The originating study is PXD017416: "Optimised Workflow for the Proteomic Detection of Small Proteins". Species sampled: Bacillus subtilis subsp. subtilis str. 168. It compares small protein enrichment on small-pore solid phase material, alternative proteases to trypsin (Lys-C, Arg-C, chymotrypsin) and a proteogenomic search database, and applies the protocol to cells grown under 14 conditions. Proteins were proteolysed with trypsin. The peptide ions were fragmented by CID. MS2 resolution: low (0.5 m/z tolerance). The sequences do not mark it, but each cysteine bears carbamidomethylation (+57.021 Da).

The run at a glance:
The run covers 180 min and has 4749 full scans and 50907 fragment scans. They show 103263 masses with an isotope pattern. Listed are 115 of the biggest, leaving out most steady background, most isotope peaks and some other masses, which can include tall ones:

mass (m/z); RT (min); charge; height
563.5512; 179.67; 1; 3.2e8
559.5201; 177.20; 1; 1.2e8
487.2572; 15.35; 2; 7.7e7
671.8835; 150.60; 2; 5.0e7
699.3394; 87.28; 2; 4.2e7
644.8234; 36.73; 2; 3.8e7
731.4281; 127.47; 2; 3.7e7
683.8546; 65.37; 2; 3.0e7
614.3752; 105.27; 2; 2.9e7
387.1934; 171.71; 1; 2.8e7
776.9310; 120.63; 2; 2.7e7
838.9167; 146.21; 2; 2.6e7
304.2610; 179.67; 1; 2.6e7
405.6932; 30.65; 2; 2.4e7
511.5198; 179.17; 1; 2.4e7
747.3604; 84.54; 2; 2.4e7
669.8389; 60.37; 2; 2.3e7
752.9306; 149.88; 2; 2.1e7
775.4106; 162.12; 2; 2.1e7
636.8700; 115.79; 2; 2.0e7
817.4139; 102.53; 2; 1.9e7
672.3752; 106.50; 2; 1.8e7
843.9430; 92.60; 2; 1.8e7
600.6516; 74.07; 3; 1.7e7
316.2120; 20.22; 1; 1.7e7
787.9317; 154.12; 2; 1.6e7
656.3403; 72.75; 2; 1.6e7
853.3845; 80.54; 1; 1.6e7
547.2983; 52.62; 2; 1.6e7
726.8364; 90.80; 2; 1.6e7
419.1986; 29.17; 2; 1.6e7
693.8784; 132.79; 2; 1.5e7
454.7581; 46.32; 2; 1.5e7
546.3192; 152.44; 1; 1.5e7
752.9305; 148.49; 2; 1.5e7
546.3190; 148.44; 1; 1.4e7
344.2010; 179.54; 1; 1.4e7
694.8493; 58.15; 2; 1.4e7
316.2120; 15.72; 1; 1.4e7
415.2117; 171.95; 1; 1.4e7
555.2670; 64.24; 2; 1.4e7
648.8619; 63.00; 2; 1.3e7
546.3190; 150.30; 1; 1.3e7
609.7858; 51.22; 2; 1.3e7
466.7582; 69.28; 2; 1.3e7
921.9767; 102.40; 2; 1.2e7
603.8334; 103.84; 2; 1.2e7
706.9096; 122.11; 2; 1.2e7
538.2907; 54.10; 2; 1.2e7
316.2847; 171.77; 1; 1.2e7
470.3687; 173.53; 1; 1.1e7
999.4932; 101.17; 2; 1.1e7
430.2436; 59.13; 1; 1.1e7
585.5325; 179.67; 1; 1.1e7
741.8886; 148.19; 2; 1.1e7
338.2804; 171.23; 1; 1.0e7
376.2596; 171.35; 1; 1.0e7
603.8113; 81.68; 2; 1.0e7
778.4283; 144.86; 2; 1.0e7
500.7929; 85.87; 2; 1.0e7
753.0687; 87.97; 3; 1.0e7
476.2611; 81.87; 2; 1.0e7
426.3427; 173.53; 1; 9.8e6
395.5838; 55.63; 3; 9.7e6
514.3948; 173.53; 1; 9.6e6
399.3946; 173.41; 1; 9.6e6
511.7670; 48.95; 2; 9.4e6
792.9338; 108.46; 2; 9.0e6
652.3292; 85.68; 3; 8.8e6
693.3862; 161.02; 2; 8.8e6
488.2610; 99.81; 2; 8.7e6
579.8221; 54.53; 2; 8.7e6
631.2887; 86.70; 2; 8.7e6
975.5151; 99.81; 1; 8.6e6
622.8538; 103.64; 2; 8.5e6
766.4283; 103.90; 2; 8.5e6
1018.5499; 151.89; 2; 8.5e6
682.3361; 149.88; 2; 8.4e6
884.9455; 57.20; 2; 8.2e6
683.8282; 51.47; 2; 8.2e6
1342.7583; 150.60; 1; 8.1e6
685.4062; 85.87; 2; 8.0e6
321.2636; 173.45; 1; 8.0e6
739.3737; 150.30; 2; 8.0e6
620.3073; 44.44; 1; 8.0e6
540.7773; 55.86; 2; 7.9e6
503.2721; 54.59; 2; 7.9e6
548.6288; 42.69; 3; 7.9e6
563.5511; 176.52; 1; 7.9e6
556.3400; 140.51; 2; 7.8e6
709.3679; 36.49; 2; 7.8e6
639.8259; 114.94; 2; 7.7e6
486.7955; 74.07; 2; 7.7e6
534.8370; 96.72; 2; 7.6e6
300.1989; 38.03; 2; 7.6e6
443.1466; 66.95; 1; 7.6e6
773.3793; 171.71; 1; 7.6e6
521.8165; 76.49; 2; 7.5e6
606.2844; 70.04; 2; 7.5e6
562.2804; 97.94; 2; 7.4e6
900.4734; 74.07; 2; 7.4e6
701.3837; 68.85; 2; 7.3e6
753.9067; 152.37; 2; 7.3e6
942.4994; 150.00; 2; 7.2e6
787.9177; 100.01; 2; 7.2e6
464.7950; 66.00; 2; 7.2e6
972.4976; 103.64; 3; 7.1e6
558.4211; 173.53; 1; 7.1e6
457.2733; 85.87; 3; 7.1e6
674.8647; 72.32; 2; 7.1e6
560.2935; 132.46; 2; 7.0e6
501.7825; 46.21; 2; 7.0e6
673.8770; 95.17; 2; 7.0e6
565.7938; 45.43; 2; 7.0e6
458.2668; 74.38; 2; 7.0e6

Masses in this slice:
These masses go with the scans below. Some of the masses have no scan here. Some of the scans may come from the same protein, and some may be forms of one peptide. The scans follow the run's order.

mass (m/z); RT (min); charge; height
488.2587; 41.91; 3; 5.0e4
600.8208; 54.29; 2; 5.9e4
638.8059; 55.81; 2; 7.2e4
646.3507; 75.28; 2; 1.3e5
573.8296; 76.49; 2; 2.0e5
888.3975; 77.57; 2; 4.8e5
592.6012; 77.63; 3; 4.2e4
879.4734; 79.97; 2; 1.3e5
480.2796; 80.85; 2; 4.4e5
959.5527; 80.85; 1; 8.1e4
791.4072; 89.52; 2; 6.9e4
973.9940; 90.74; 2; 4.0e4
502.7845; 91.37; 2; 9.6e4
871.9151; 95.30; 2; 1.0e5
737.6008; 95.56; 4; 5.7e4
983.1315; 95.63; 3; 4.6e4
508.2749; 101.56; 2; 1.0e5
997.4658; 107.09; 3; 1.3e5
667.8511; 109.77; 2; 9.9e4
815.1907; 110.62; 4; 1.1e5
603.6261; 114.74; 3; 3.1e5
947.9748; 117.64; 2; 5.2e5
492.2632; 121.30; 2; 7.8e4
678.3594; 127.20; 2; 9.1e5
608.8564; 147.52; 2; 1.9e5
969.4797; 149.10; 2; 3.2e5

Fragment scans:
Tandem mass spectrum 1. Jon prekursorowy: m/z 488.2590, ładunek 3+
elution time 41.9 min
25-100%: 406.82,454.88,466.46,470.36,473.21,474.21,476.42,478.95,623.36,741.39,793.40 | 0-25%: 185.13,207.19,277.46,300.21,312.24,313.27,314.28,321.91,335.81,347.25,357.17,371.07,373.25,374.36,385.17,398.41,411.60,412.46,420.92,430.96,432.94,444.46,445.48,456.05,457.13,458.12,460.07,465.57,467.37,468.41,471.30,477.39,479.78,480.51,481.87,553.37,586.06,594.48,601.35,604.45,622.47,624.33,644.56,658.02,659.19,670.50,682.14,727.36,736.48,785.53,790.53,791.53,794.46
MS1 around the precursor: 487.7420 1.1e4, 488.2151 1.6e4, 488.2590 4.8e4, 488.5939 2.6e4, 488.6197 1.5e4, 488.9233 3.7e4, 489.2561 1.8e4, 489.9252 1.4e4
ID: K[Carbamyl]REAAAGIFEAEK
Chance of being right: 75%
Other contenders: [Carbamyl]-KREAAAGIFEAEK (10%)
The fragments leave the site open.
Peak assignments (top candidate):
y3	347.25
y4	476.42
y5	623.36
y6	736.48
y7	793.40
y8^2	432.94
y9^2	468.41
b6	670.50
b6^2	335.81
b7	727.36
b8^2	420.92
b11^2	594.48
b12^2	659.19
y4+i	477.39
y5+i	624.33
y7+i	794.46

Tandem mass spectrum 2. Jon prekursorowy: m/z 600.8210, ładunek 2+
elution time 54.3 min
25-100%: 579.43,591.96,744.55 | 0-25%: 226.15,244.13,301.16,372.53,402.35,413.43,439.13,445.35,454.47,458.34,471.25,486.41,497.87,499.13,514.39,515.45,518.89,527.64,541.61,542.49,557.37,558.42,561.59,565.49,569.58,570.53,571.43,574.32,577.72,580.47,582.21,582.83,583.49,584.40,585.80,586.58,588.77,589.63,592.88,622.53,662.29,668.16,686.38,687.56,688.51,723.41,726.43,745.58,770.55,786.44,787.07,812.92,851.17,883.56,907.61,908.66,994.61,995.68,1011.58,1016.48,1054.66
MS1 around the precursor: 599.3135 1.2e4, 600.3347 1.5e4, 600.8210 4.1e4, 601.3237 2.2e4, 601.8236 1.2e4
ID: [Carbamyl]-YSYGTAIVRK
Chance of being right: 90%
Peak assignments:
y3	402.35
y4	515.45
y5	586.58
y6	687.56
y7	744.55
y8	907.61
y8^2	454.47
y9	994.61
y9^2	497.87
b4	514.39
b6	686.38
b9	1054.66
y7-H2O	726.43
b3-H2O	439.13
a4	486.41
precursor-H2O^2	591.96
y6+i	688.51
y7+i	745.58
y8+i	908.66
y9+i	995.68

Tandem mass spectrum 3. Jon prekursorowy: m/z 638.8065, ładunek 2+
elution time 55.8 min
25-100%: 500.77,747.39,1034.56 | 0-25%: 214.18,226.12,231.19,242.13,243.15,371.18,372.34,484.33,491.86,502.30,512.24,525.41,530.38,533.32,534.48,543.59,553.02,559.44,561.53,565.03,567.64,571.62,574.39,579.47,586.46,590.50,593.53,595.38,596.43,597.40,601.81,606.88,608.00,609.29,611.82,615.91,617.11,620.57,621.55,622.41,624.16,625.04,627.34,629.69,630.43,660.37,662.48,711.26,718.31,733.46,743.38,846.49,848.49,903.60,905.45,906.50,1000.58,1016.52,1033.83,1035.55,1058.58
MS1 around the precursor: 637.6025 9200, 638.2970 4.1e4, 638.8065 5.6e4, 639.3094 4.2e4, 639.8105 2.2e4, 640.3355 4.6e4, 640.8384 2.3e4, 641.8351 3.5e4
ID: EFPGVSTGPEEK
Chance of being right: 99%
Peak assignments:
y5	559.44
y6	660.37
y7	747.39
y9	903.60
y10	1000.58
y10^2	500.77
y11^2	574.39
b5	530.38
b6	617.11
b7	718.31
y4-H2O	484.33
b5-H2O	512.24
precursor-H2O^2	629.69

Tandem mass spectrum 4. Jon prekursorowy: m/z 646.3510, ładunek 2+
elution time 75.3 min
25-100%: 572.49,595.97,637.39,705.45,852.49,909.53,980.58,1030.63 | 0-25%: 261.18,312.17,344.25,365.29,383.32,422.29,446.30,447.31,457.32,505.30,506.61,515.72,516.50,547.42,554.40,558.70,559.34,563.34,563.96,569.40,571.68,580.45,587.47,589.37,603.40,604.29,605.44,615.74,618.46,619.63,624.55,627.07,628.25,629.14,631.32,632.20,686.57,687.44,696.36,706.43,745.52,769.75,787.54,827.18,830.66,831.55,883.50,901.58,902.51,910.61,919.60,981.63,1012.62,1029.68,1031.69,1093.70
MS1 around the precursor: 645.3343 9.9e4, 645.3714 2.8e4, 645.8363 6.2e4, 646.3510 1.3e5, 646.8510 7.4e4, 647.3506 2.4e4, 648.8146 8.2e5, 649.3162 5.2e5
ID: TPIAGFSLTQEK
Chance of being right: 99%
Peak assignments:
y4	505.30
y5	618.46
y6	705.45
y7	852.49
y8	909.53
y9	980.58
y10	1093.70
y10^2	547.42
y11^2	595.97
b3	312.17
b4	383.32
b6	587.47
b8	787.54
y6-H2O	687.44
b4-H2O	365.29
b5-H2O	422.29
b6-H2O	569.40
a6	559.34
precursor-H2O^2	637.39
y6+i	706.43
y8+i	910.61
y9+i	981.63

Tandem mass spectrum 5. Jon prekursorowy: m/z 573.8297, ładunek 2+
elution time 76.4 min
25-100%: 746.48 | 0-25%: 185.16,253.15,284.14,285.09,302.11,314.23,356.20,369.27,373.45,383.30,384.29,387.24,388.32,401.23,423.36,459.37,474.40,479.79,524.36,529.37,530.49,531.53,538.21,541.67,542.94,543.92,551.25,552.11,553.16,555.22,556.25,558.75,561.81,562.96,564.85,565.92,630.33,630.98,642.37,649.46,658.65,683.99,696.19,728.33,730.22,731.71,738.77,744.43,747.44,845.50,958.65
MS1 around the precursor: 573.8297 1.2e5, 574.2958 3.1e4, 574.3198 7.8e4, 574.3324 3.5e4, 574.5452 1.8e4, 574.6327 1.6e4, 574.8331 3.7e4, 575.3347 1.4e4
ID: TSIVPGNFIAK
Chance of being right: 99%
Peak assignments:
y7	746.48
y8	845.50
y9	958.65
b3	302.11
b4	401.23
b6	555.22
b3-H2O	284.14
b4-H2O	383.30
a4 or y7^2	373.45
precursor-H2O^2	564.85
y7+i	747.44

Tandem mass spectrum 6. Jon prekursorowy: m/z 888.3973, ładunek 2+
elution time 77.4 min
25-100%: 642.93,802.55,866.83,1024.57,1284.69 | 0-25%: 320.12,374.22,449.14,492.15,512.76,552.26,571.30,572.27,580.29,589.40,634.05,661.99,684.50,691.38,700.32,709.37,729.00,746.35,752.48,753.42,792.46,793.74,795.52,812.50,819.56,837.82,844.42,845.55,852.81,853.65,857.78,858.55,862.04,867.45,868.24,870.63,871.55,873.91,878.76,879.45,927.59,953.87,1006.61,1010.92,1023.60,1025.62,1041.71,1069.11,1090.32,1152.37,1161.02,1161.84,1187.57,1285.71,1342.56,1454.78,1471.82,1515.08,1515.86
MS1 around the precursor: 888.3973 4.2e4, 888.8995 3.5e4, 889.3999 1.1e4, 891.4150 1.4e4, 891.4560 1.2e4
ID: [Carbamyl]-EFGDPYPDQLHESAK
Chance of being right: 90%
Peak assignments:
y6	684.50
y7	812.50
y8	927.59
y9	1024.57
y9^2	512.76
y11	1284.69
y11^2	642.93
y13^2	729.00
y14^2	802.55
b2	320.12
b4	492.15
b5	589.40
b6	752.48
b11	1342.56
b12	1471.82
y7-NH3	795.52
y9-H2O	1006.61
b12-NH3	1454.78
precursor-H2O^2	879.45
y9+i	1025.62
y11+i	1285.71

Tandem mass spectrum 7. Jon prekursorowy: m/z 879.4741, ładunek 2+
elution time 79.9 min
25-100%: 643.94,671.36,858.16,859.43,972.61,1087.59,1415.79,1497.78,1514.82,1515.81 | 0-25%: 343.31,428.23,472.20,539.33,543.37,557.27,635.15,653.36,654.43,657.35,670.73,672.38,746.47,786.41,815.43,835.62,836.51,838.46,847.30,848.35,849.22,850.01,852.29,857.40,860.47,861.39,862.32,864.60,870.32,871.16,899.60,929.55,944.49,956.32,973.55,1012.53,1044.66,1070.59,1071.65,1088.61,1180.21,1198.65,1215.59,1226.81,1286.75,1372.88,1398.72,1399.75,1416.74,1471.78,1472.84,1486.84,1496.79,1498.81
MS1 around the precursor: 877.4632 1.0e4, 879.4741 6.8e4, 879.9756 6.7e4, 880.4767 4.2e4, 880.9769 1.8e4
ID: [Carbamyl]-GSSTRTLILDQAEVPK
Chance of being right: 80%
Peak assignments:
y3	343.31
y4	472.20
y5	543.37
y6	671.36
y7	786.41
y8	899.60
y9	1012.53
y11	1226.81
b7	746.47
b8	859.43
b9	972.61
b10	1087.59
b11	1215.59
b12	1286.75
b12^2	643.94
b13	1415.79
b14	1514.82
y6-H2O	653.36
y6-NH3	654.43
b10-NH3	1070.59
b11-NH3	1198.65
b13-NH3	1398.72
b14-H2O	1496.79
b14-NH3	1497.78
a9	944.49
a14	1486.84
y6+i	672.38
b8+i	860.47
b9+i	973.55
b10-NH3+i	1071.65
b10+i	1088.61
b13-NH3+i	1399.75
b13+i	1416.74
b14-NH3+i	1498.81
b14+i	1515.81

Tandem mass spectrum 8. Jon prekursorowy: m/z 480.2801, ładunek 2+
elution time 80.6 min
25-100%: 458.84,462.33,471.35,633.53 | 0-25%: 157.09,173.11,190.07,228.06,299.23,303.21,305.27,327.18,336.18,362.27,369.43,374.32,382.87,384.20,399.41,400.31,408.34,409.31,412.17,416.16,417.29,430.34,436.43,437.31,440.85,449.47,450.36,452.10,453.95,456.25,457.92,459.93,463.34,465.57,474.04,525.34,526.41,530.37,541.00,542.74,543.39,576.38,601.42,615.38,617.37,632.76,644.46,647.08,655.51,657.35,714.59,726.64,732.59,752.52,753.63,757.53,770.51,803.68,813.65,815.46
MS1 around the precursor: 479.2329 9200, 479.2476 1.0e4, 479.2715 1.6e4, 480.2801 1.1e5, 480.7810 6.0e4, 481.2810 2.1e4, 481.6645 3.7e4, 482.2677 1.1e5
ID: [Carbamyl]-LAVGTIGASK
Chance of being right: 90%
Peak assignments:
y3	305.27
y4	362.27
y6	576.38
y7	633.53
y8	732.59
b1	157.09
b2	228.06
b3	327.18
b4	384.20
b7	655.51
y7-H2O	615.38
a3	299.23
precursor-H2O^2	471.35

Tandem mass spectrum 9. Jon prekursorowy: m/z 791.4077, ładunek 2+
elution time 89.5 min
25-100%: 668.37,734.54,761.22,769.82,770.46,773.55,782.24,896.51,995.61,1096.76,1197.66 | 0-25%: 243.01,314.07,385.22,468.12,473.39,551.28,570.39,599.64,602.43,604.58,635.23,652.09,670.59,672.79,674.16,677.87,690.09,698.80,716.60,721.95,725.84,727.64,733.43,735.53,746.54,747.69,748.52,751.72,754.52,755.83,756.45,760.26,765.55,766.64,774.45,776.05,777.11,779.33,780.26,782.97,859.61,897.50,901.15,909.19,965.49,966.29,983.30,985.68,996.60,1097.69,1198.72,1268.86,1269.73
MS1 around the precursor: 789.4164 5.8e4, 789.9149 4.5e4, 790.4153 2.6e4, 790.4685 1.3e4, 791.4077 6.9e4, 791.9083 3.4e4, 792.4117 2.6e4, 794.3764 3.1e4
ID: [Carbamyl]-AAGAATTVYMEVARK
Chance of being right: 85%
Peak assignments:
y4	473.39
y5	602.43
y6	733.43
y7	896.51
y8	995.61
y9	1096.76
y10	1197.66
y10^2	599.64
y12^2	670.59
y14^2	734.54
b3	243.01
b4	314.07
b5	385.22
y13-H2O^2	690.09
b6-H2O	468.12
b8-H2O	668.37
precursor-H2O^2	782.24
y7+i	897.50
y8+i	996.60
y9+i	1097.69
y10+i	1198.72

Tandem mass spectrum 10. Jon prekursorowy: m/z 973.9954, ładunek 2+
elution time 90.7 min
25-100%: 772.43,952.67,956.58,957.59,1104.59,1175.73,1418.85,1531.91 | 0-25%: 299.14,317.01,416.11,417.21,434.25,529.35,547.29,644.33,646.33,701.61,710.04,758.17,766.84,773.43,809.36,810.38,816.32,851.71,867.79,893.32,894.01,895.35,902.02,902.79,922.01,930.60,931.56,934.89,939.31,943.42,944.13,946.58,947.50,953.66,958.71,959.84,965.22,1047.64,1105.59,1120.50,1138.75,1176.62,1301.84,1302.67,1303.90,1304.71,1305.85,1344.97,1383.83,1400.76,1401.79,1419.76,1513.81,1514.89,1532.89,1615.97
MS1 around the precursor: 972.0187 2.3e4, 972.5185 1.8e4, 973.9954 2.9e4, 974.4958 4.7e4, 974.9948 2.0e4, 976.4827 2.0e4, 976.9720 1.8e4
ID: [Carbamyl]-TTAVLNEAGTHYVLTGEK
Chance of being right: 85%
Peak assignments:
y4	434.25
y5	547.29
y6	646.33
y7	809.36
y8	946.58
y9	1047.64
y10	1104.59
y11	1175.73
y12	1304.71
y13	1418.85
y13^2	710.04
y14	1531.91
y15^2	816.32
y16^2	851.71
y17^2	902.02
b3	317.01
b4	416.11
b5	529.35
b7	772.43
b11	1138.75
b12	1301.84
b13	1400.76
b14	1513.81
b3-H2O	299.14
b11-H2O	1120.50
b13-NH3	1383.83
precursor-H2O^2	965.22
b7+i	773.43
y7+i	810.38
y8+i	947.50
y10+i	1105.59
y11+i	1176.62
b12+i	1302.67
y12+i	1305.85
b13+i	1401.79
y13+i	1419.76
b14+i	1514.89
y14+i	1532.89

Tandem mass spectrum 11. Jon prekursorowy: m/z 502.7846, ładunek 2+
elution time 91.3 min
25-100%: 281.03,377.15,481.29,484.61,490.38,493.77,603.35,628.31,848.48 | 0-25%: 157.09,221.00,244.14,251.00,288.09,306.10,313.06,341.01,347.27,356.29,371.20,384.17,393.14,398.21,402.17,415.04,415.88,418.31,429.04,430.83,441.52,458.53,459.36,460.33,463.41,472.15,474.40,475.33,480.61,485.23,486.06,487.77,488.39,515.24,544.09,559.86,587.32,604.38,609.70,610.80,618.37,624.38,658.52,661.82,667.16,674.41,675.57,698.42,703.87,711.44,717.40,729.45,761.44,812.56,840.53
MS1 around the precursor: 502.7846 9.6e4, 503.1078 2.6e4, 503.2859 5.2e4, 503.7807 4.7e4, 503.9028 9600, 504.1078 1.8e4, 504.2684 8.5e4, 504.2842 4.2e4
ID: [Carbamyl]-ISSALITEK
Chance of being right: 90%
Peak assignments:
y3	377.15
y4	490.38
y5	603.35
y6	674.41
y7	761.44
y8	848.48
b1	157.09
b2	244.14
b4	402.17
b5	515.24
b6	628.31
b7	729.45
b3-H2O	313.06
b4-H2O	384.17
b7-H2O	711.44
precursor-H2O^2	493.77
y5+i	604.38
y6+i	675.57

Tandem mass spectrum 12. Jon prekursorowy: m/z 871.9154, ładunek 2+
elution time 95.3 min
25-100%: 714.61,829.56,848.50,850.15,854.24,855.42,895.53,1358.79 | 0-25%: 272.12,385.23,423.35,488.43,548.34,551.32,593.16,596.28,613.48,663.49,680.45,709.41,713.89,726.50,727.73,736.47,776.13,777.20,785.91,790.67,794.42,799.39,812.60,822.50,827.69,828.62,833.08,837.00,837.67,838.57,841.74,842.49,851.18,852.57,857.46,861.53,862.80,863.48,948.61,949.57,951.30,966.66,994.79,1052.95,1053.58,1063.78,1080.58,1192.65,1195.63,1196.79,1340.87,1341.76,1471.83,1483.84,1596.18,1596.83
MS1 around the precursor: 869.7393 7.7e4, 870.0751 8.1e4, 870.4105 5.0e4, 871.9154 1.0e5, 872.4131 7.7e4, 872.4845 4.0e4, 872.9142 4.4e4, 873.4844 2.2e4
ID: [Carbamyl]-EVIYDNATNEQYLK
Chance of being right: 90%
Peak assignments:
y3	423.35
y4	551.32
y5	680.45
y6	794.42
y7	895.53
y8	966.66
y9	1080.58
y10	1195.63
y11	1358.79
y12	1471.83
y12^2	736.47
y13^2	785.91
b2	272.12
b3	385.23
b4	548.34
b7	848.50
b8	949.57
b10	1192.65
b12	1483.84
b13	1596.83
y8-H2O	948.61
y11-H2O	1340.87
y11-NH3	1341.76
b6 or y13-H2O^2	777.20
y10+i	1196.79

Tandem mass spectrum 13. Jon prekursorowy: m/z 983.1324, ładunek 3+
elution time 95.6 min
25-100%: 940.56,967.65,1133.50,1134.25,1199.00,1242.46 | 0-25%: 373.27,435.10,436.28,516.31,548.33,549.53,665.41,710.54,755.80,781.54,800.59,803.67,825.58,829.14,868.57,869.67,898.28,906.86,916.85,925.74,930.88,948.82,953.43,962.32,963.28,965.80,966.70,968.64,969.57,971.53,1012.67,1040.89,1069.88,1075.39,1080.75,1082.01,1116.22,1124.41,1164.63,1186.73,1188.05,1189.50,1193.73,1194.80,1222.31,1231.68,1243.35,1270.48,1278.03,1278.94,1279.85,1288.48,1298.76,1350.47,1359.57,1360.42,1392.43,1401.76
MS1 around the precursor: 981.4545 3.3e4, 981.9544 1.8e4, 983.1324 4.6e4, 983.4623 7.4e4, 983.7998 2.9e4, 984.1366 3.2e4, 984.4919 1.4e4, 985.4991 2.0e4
ID: ETYASMPEDERENAMLIVSAHSLPEK
Chance of being right: 99%
Peak assignments:
y3	373.27
y6	710.54
y7	781.54
y8	868.57
y8^2	435.10
y9	967.65
y10	1080.75
y11	1193.73
y16^2	898.28
y20^2	1133.50
y21^2	1199.00
y22^2	1242.46
y23^2	1278.03
y24^2	1359.57
y25^3	940.56
b18^2	1040.89
b21^2	1188.05
b22^2	1231.68
b23^2	1288.48
b6-H2O	665.41
b14-H2O^2	803.67
y8+i	869.67
y9+i	968.64
y11+i	1194.80

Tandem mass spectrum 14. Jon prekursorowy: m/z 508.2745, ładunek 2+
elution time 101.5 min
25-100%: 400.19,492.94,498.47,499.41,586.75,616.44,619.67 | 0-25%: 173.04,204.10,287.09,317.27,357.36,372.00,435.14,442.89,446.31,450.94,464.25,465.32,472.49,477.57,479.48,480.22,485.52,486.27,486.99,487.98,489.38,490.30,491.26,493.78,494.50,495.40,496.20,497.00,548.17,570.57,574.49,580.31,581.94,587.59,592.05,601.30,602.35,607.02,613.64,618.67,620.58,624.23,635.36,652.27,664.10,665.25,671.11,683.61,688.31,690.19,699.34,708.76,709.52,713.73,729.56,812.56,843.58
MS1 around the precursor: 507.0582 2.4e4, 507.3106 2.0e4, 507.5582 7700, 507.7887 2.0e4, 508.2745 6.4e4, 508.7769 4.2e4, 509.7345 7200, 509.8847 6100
ID: [Carbamyl]-ENLLGEIGK
Chance of being right: 90%
Peak assignments:
y2	204.10
y3	317.27
y4	446.31
y6	616.44
y7	729.56
y8	843.58
b1	173.04
b2	287.09
b3	400.19
b6	699.34
b7	812.56
y5-NH3	486.27
b4-NH3	496.20
precursor-H2O^2	499.41

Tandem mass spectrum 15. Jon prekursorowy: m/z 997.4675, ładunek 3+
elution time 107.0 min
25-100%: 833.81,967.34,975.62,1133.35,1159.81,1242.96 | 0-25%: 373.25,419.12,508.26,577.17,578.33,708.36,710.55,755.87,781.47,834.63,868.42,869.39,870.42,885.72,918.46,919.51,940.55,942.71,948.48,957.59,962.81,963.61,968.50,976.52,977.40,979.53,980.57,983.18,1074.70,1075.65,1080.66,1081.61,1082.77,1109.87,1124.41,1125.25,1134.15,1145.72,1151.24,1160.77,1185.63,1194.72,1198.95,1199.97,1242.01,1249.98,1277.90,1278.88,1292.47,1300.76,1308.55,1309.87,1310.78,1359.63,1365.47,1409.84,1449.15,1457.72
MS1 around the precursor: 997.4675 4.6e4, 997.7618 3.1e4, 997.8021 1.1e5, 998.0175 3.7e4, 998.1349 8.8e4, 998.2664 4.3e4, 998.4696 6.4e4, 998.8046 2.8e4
Relative to scan 13, the neutral mass is about 43.01 Da heavier. The peaks in common include that scan's y7, y8, y9, y10, y20^2, y21^2, y22^2 and y23^2. Shifted by that mass, divided by the ion's charge: scan 13's b23^2 to 1309.87.
ID: [Carbamyl]-ETYASMPEDERENAMLIVSAHSLPEK
Chance of being right: 80%
Peak assignments:
y3	373.25
y6	710.55
y7	781.47
y8	868.42
y9	967.34
y10	1080.66
y17^2	962.81
y20^2	1133.35
y21^2	1198.95
y22^2	1242.01
y23^2	1277.90
y25^2	1409.84
b4	508.26
b14^2	833.81
b23^2	1309.87
b3-H2O	419.12
b5-H2O	577.17
b6-H2O	708.36
b23-H2O^2	1300.76
y8+i	869.39
y9+i	968.50
y10+i	1081.61

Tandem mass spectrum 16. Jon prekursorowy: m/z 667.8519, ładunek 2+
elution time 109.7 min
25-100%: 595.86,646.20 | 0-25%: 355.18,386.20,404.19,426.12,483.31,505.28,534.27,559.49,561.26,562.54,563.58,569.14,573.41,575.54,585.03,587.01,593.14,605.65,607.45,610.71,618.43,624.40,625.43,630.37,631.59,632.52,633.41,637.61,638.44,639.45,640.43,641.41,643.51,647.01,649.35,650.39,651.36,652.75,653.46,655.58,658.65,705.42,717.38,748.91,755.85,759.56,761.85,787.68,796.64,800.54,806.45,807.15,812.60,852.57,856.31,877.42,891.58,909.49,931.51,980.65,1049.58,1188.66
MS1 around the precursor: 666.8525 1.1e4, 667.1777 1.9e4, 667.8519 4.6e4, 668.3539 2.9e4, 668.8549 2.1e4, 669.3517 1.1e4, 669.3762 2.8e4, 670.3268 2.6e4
Compared with scan 4, this peptide measures about 43.00 Da heavier. Shared peaks include scan 4's y4, y5, y6, y7, y8, y9 and y11^2. Shifted by that mass: that scan's b3 to 355.18, b6 to 630.37.
ID: [Carbamyl]-TPIAGFSLTQEK
Chance of being right: 90%
Peak assignments:
y3	404.19
y4	505.28
y5	618.43
y6	705.42
y7	852.57
y8	909.49
y9	980.65
y11^2	595.86
b3	355.18
b5	483.31
b6	630.37
b7	717.38
b9	931.51
b11	1188.66
y3-H2O	386.20
b8-H2O	812.60
precursor-H2O^2	658.65

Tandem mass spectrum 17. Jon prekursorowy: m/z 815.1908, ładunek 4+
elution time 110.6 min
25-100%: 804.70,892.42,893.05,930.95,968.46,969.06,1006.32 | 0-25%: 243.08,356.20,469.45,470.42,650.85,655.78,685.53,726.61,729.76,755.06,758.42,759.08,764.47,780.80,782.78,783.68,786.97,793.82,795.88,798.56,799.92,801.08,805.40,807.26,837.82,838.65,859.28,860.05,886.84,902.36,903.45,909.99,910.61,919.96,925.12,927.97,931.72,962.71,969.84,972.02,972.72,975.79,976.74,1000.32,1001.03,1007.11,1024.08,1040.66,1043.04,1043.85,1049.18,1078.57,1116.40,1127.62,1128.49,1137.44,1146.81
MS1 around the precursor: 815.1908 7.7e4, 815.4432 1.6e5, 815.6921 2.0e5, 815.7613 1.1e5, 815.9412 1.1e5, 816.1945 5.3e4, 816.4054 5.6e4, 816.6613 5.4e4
ID: [Carbamyl]-AQLIDVREPNEFEGGHILGARNIPLSQLK
Chance of being right: 85%
Peak assignments:
y6	685.53
y7	798.56
y16^2	837.82
y17^2	902.36
y18^2	975.79
y21^3	764.47
y23^3	859.28
y24^3	892.42
y25^3	930.95
y27^3	1006.32
b2	243.08
b3	356.20
b4	469.45
b21^3	782.78
y17-H2O^2	893.05
b8 or y26^3	968.46

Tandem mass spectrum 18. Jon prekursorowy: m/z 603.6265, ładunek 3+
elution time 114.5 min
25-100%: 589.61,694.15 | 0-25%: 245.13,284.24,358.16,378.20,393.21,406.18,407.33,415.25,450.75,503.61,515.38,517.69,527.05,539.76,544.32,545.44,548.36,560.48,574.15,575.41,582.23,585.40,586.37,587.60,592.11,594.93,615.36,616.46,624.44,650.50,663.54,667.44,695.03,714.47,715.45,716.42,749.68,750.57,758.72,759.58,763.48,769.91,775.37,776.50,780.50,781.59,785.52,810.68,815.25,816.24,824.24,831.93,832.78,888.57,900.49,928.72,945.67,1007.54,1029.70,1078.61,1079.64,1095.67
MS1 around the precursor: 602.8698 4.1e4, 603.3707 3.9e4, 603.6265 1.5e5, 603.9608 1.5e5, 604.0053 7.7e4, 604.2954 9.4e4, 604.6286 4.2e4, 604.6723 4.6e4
ID: [Carbamyl]-HIEPFIEDAVAEMHK
Chance of being right: 90%
Peak assignments:
y2	284.24
y3	415.25
y4	544.32
y5	615.36
y6	714.47
y7	785.52
y8	900.49
y9^2	515.38
y12^2	694.15
y13^2	758.72
y14^2	815.25
b5	667.44
b6	780.50
b9	1095.67
b14^2	831.93
b3-NH3	406.18
b3-NH3+i	407.33
y5+i	616.46
y6+i	715.45
b6+i	781.59

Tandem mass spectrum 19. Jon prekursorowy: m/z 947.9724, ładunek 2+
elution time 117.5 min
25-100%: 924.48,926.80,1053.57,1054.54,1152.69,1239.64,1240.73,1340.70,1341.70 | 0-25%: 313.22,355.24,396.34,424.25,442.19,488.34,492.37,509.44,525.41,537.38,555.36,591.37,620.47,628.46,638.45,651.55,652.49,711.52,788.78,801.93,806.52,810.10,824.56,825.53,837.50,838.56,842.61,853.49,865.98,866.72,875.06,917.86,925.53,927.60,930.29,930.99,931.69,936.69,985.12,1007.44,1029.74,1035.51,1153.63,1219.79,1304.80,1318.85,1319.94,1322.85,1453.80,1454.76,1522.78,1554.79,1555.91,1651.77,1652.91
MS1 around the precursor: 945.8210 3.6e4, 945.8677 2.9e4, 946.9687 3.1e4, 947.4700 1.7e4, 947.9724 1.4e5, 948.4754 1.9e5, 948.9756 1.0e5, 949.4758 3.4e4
ID: LGGLTITSVESWYDEPK
Chance of being right: 99%
Peak assignments:
y4	488.34
y5	651.55
y6	837.50
y7	924.48
y8	1053.57
y9	1152.69
y10	1239.64
y10^2	620.47
y11	1340.70
y12	1453.80
y13	1554.79
b6	555.36
b9	842.61
b14	1522.78
b15	1651.77
y3-H2O	355.24
y8-H2O	1035.51
b5-H2O	424.25
b6-H2O	537.38
b7-H2O	638.45
b9-H2O	824.56
a4	313.22
a7	628.46
y5+i	652.49
b9-H2O+i	825.53
y6+i	838.56
y7+i	925.53
y8+i	1054.54
y9+i	1153.63
y10+i	1240.73
y11+i	1341.70
y12+i	1454.76
y13+i	1555.91
b15+i	1652.91

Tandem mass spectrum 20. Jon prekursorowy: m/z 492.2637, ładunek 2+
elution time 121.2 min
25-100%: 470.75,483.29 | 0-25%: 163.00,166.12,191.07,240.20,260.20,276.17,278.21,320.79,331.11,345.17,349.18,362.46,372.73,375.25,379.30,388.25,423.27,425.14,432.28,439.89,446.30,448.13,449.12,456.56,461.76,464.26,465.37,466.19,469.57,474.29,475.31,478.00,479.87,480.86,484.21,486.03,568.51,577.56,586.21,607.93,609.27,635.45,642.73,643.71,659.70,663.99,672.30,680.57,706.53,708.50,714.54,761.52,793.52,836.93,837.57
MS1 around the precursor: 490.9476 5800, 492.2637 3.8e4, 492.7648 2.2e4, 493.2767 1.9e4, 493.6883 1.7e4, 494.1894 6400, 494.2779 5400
ID: [Carbamyl]-FSAFIVEK
Chance of being right: 85%
Peak assignments:
y2	276.17
y3	375.25
y5	635.45
y6	706.53
y7	793.52
b1	191.07
b2	278.21
b3	349.18
b5	609.27
b6	708.50
y7-H2O^2	388.25
b3-H2O	331.11
precursor-H2O^2	483.29

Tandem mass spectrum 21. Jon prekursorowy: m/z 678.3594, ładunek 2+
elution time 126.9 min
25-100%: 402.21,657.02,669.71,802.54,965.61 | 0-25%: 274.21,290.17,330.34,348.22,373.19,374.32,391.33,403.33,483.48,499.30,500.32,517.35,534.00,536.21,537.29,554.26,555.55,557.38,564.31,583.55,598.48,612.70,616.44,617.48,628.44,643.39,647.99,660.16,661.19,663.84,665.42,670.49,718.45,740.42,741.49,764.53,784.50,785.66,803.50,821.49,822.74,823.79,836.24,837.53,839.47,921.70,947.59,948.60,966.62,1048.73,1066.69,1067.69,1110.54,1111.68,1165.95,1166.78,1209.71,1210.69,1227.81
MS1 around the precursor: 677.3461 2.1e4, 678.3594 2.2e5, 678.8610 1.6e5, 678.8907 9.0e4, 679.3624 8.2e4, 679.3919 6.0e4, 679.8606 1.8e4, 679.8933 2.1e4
ID: [Carbamyl]-FVTYWVDRVK
Chance of being right: 90%
Peak assignments:
y3	402.21
y4	517.35
y5	616.44
y6	802.54
y7	965.61
y7^2	483.48
y8	1066.69
y8^2	534.00
y9^2	583.55
b2	290.17
b3	391.33
b4	554.26
b5	740.42
b6	839.47
b8	1110.54
b9	1209.71
y5-H2O	598.48
y6-H2O	784.50
y7-H2O	947.59
y7-NH3	948.60
b3-H2O	373.19
b4-H2O	536.21
b6-H2O	821.49
precursor-H2O^2	669.71
b3-H2O+i	374.32
y3+i	403.33
y5+i	617.48
b5+i	741.49
y6-H2O+i	785.66
y6+i	803.50
y7+i	966.62
y8+i	1067.69
b8+i	1111.68
b9+i	1210.69

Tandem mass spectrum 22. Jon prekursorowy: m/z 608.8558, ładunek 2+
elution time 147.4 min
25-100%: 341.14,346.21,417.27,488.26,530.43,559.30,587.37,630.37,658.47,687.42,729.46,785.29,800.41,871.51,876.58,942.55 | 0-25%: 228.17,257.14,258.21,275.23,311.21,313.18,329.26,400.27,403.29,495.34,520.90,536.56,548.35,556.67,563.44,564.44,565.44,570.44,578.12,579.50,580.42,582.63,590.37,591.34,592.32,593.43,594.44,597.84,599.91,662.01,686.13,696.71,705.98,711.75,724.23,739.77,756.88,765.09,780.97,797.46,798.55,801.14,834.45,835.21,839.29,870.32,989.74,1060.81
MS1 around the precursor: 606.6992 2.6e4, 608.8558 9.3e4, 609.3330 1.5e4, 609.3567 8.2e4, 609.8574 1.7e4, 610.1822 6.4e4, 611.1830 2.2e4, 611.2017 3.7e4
ID: [Carbamyl]-IALFAAGLAAQK
Chance of being right: 90%
Peak assignments:
y2	275.23
y3	346.21
y4	417.27
y5	530.43
y6	587.37
y7	658.47
y8	729.46
y9	876.58
y10	989.74
y10^2	495.34
b2	228.17
b3	341.14
b4	488.26
b5	559.30
b6	630.37
b7	687.42
b8	800.41
b9	871.51
b10	942.55
y2-H2O	257.14
y2-NH3	258.21
y3-NH3	329.26
y4-NH3	400.27
a3	313.18
precursor-H2O^2	599.91

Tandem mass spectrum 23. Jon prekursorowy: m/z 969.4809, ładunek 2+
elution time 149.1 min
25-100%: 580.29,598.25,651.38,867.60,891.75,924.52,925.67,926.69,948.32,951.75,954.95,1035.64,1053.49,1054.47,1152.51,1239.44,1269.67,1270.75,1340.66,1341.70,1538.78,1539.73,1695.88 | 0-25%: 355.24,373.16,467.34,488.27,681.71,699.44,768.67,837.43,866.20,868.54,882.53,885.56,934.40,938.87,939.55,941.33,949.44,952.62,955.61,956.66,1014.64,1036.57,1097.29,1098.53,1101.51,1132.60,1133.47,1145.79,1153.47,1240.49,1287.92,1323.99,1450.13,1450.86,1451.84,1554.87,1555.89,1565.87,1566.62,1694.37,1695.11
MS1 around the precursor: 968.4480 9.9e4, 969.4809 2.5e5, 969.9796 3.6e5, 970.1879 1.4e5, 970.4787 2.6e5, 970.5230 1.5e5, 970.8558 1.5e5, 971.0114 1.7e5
Against scan 19, this peptide measures about 43.02 Da heavier. Shared peaks include scan 19's y5, y6, y7, y8, y9, y10, y11 and y13. Moved by the same mass: scan 19's b6 to 598.25, b9 to 885.56, b14 to 1565.87.
ID: [Carbamyl]-LGGLTITSVESWYDEPK
Chance of being right: 85%
Peak assignments:
y3	373.16
y4	488.27
y5	651.38
y6	837.43
y7	924.52
y8	1053.49
y9	1152.51
y10	1239.44
y11	1340.66
y13	1554.87
y16^2	891.75
b6	598.25
b7	699.44
b9	885.56
b10	1014.64
b11	1101.51
b12	1287.92
b13	1450.86
b14	1565.87
y3-H2O	355.24
b5-H2O	467.34
b6-H2O	580.29
b9-H2O	867.60
b12-H2O	1269.67
b9-H2O+i	868.54
y7+i	925.67
y8+i	1054.47
y9+i	1153.47
y10+i	1240.49
b12-H2O+i	1270.75
b13+i	1451.84
y13+i	1555.89

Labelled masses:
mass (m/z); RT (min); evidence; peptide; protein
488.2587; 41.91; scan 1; K[Carbamyl]REAAAGIFEAEK (uncertain); fadE, if the peptide is right
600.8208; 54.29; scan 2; [Carbamyl]-YSYGTAIVRK; yckB
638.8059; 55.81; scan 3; EFPGVSTGPEEK; fadE
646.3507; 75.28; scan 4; TPIAGFSLTQEK; fadE
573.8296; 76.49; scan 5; TSIVPGNFIAK; yerH
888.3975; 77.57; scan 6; [Carbamyl]-EFGDPYPDQLHESAK; cpfC
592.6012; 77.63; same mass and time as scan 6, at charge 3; [Carbamyl]-EFGDPYPDQLHESAK; cpfC
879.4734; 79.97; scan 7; [Carbamyl]-GSSTRTLILDQAEVPK (uncertain); fadE, if the peptide is right
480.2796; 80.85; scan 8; [Carbamyl]-LAVGTIGASK; fadE
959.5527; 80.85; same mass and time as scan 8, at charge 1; [Carbamyl]-LAVGTIGASK; fadE
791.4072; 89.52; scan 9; [Carbamyl]-AAGAATTVYMEVARK; yckB
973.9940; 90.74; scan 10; [Carbamyl]-TTAVLNEAGTHYVLTGEK; fadE
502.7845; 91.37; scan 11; [Carbamyl]-ISSALITEK; fadE
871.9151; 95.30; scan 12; [Carbamyl]-EVIYDNATNEQYLK; yckB
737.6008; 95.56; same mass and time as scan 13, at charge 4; ETYASMPEDERENAMLIVSAHSLPEK; cpfC
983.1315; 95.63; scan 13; ETYASMPEDERENAMLIVSAHSLPEK; cpfC
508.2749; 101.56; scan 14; [Carbamyl]-ENLLGEIGK; fadE
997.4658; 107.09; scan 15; [Carbamyl]-ETYASMPEDERENAMLIVSAHSLPEK (uncertain); cpfC, if the peptide is right
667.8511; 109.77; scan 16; [Carbamyl]-TPIAGFSLTQEK; fadE
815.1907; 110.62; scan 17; [Carbamyl]-AQLIDVREPNEFEGGHILGARNIPLSQLK; yqhL
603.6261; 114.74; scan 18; [Carbamyl]-HIEPFIEDAVAEMHK; cpfC
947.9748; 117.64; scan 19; LGGLTITSVESWYDEPK; cpfC
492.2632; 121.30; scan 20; [Carbamyl]-FSAFIVEK; fadE
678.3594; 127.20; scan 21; [Carbamyl]-FVTYWVDRVK; cpfC
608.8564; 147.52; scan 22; [Carbamyl]-IALFAAGLAAQK; fadE
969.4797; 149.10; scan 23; [Carbamyl]-LGGLTITSVESWYDEPK; cpfC

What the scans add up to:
- Scans 2, 9 and 12: 3 peptides of Probable ABC transporter extracellular-binding protein YckB (yckB, P42400). These scans cover residues 133-142, 159-173 and 178-191 of its 287 residues.
- Scans 3, 4, 8, 10, 11, 14, 16, 20 and 22: 8 peptides of Probable acyl-CoA dehydrogenase (fadE, O32176). These scans cover residues 93-101, 164-181, 204-223, 245-253, 269-278, 296-307 and 467-478 of its 594 residues. Scans 1 and 7 may belong here too.
- Scans 6, 13, 18, 19, 21 and 23: 5 peptides of Coproporphyrin III ferrochelatase (cpfC, P32396). These scans cover residues 88-102, 136-188 and 191-205 of its 310 residues. Scan 15 may belong here too.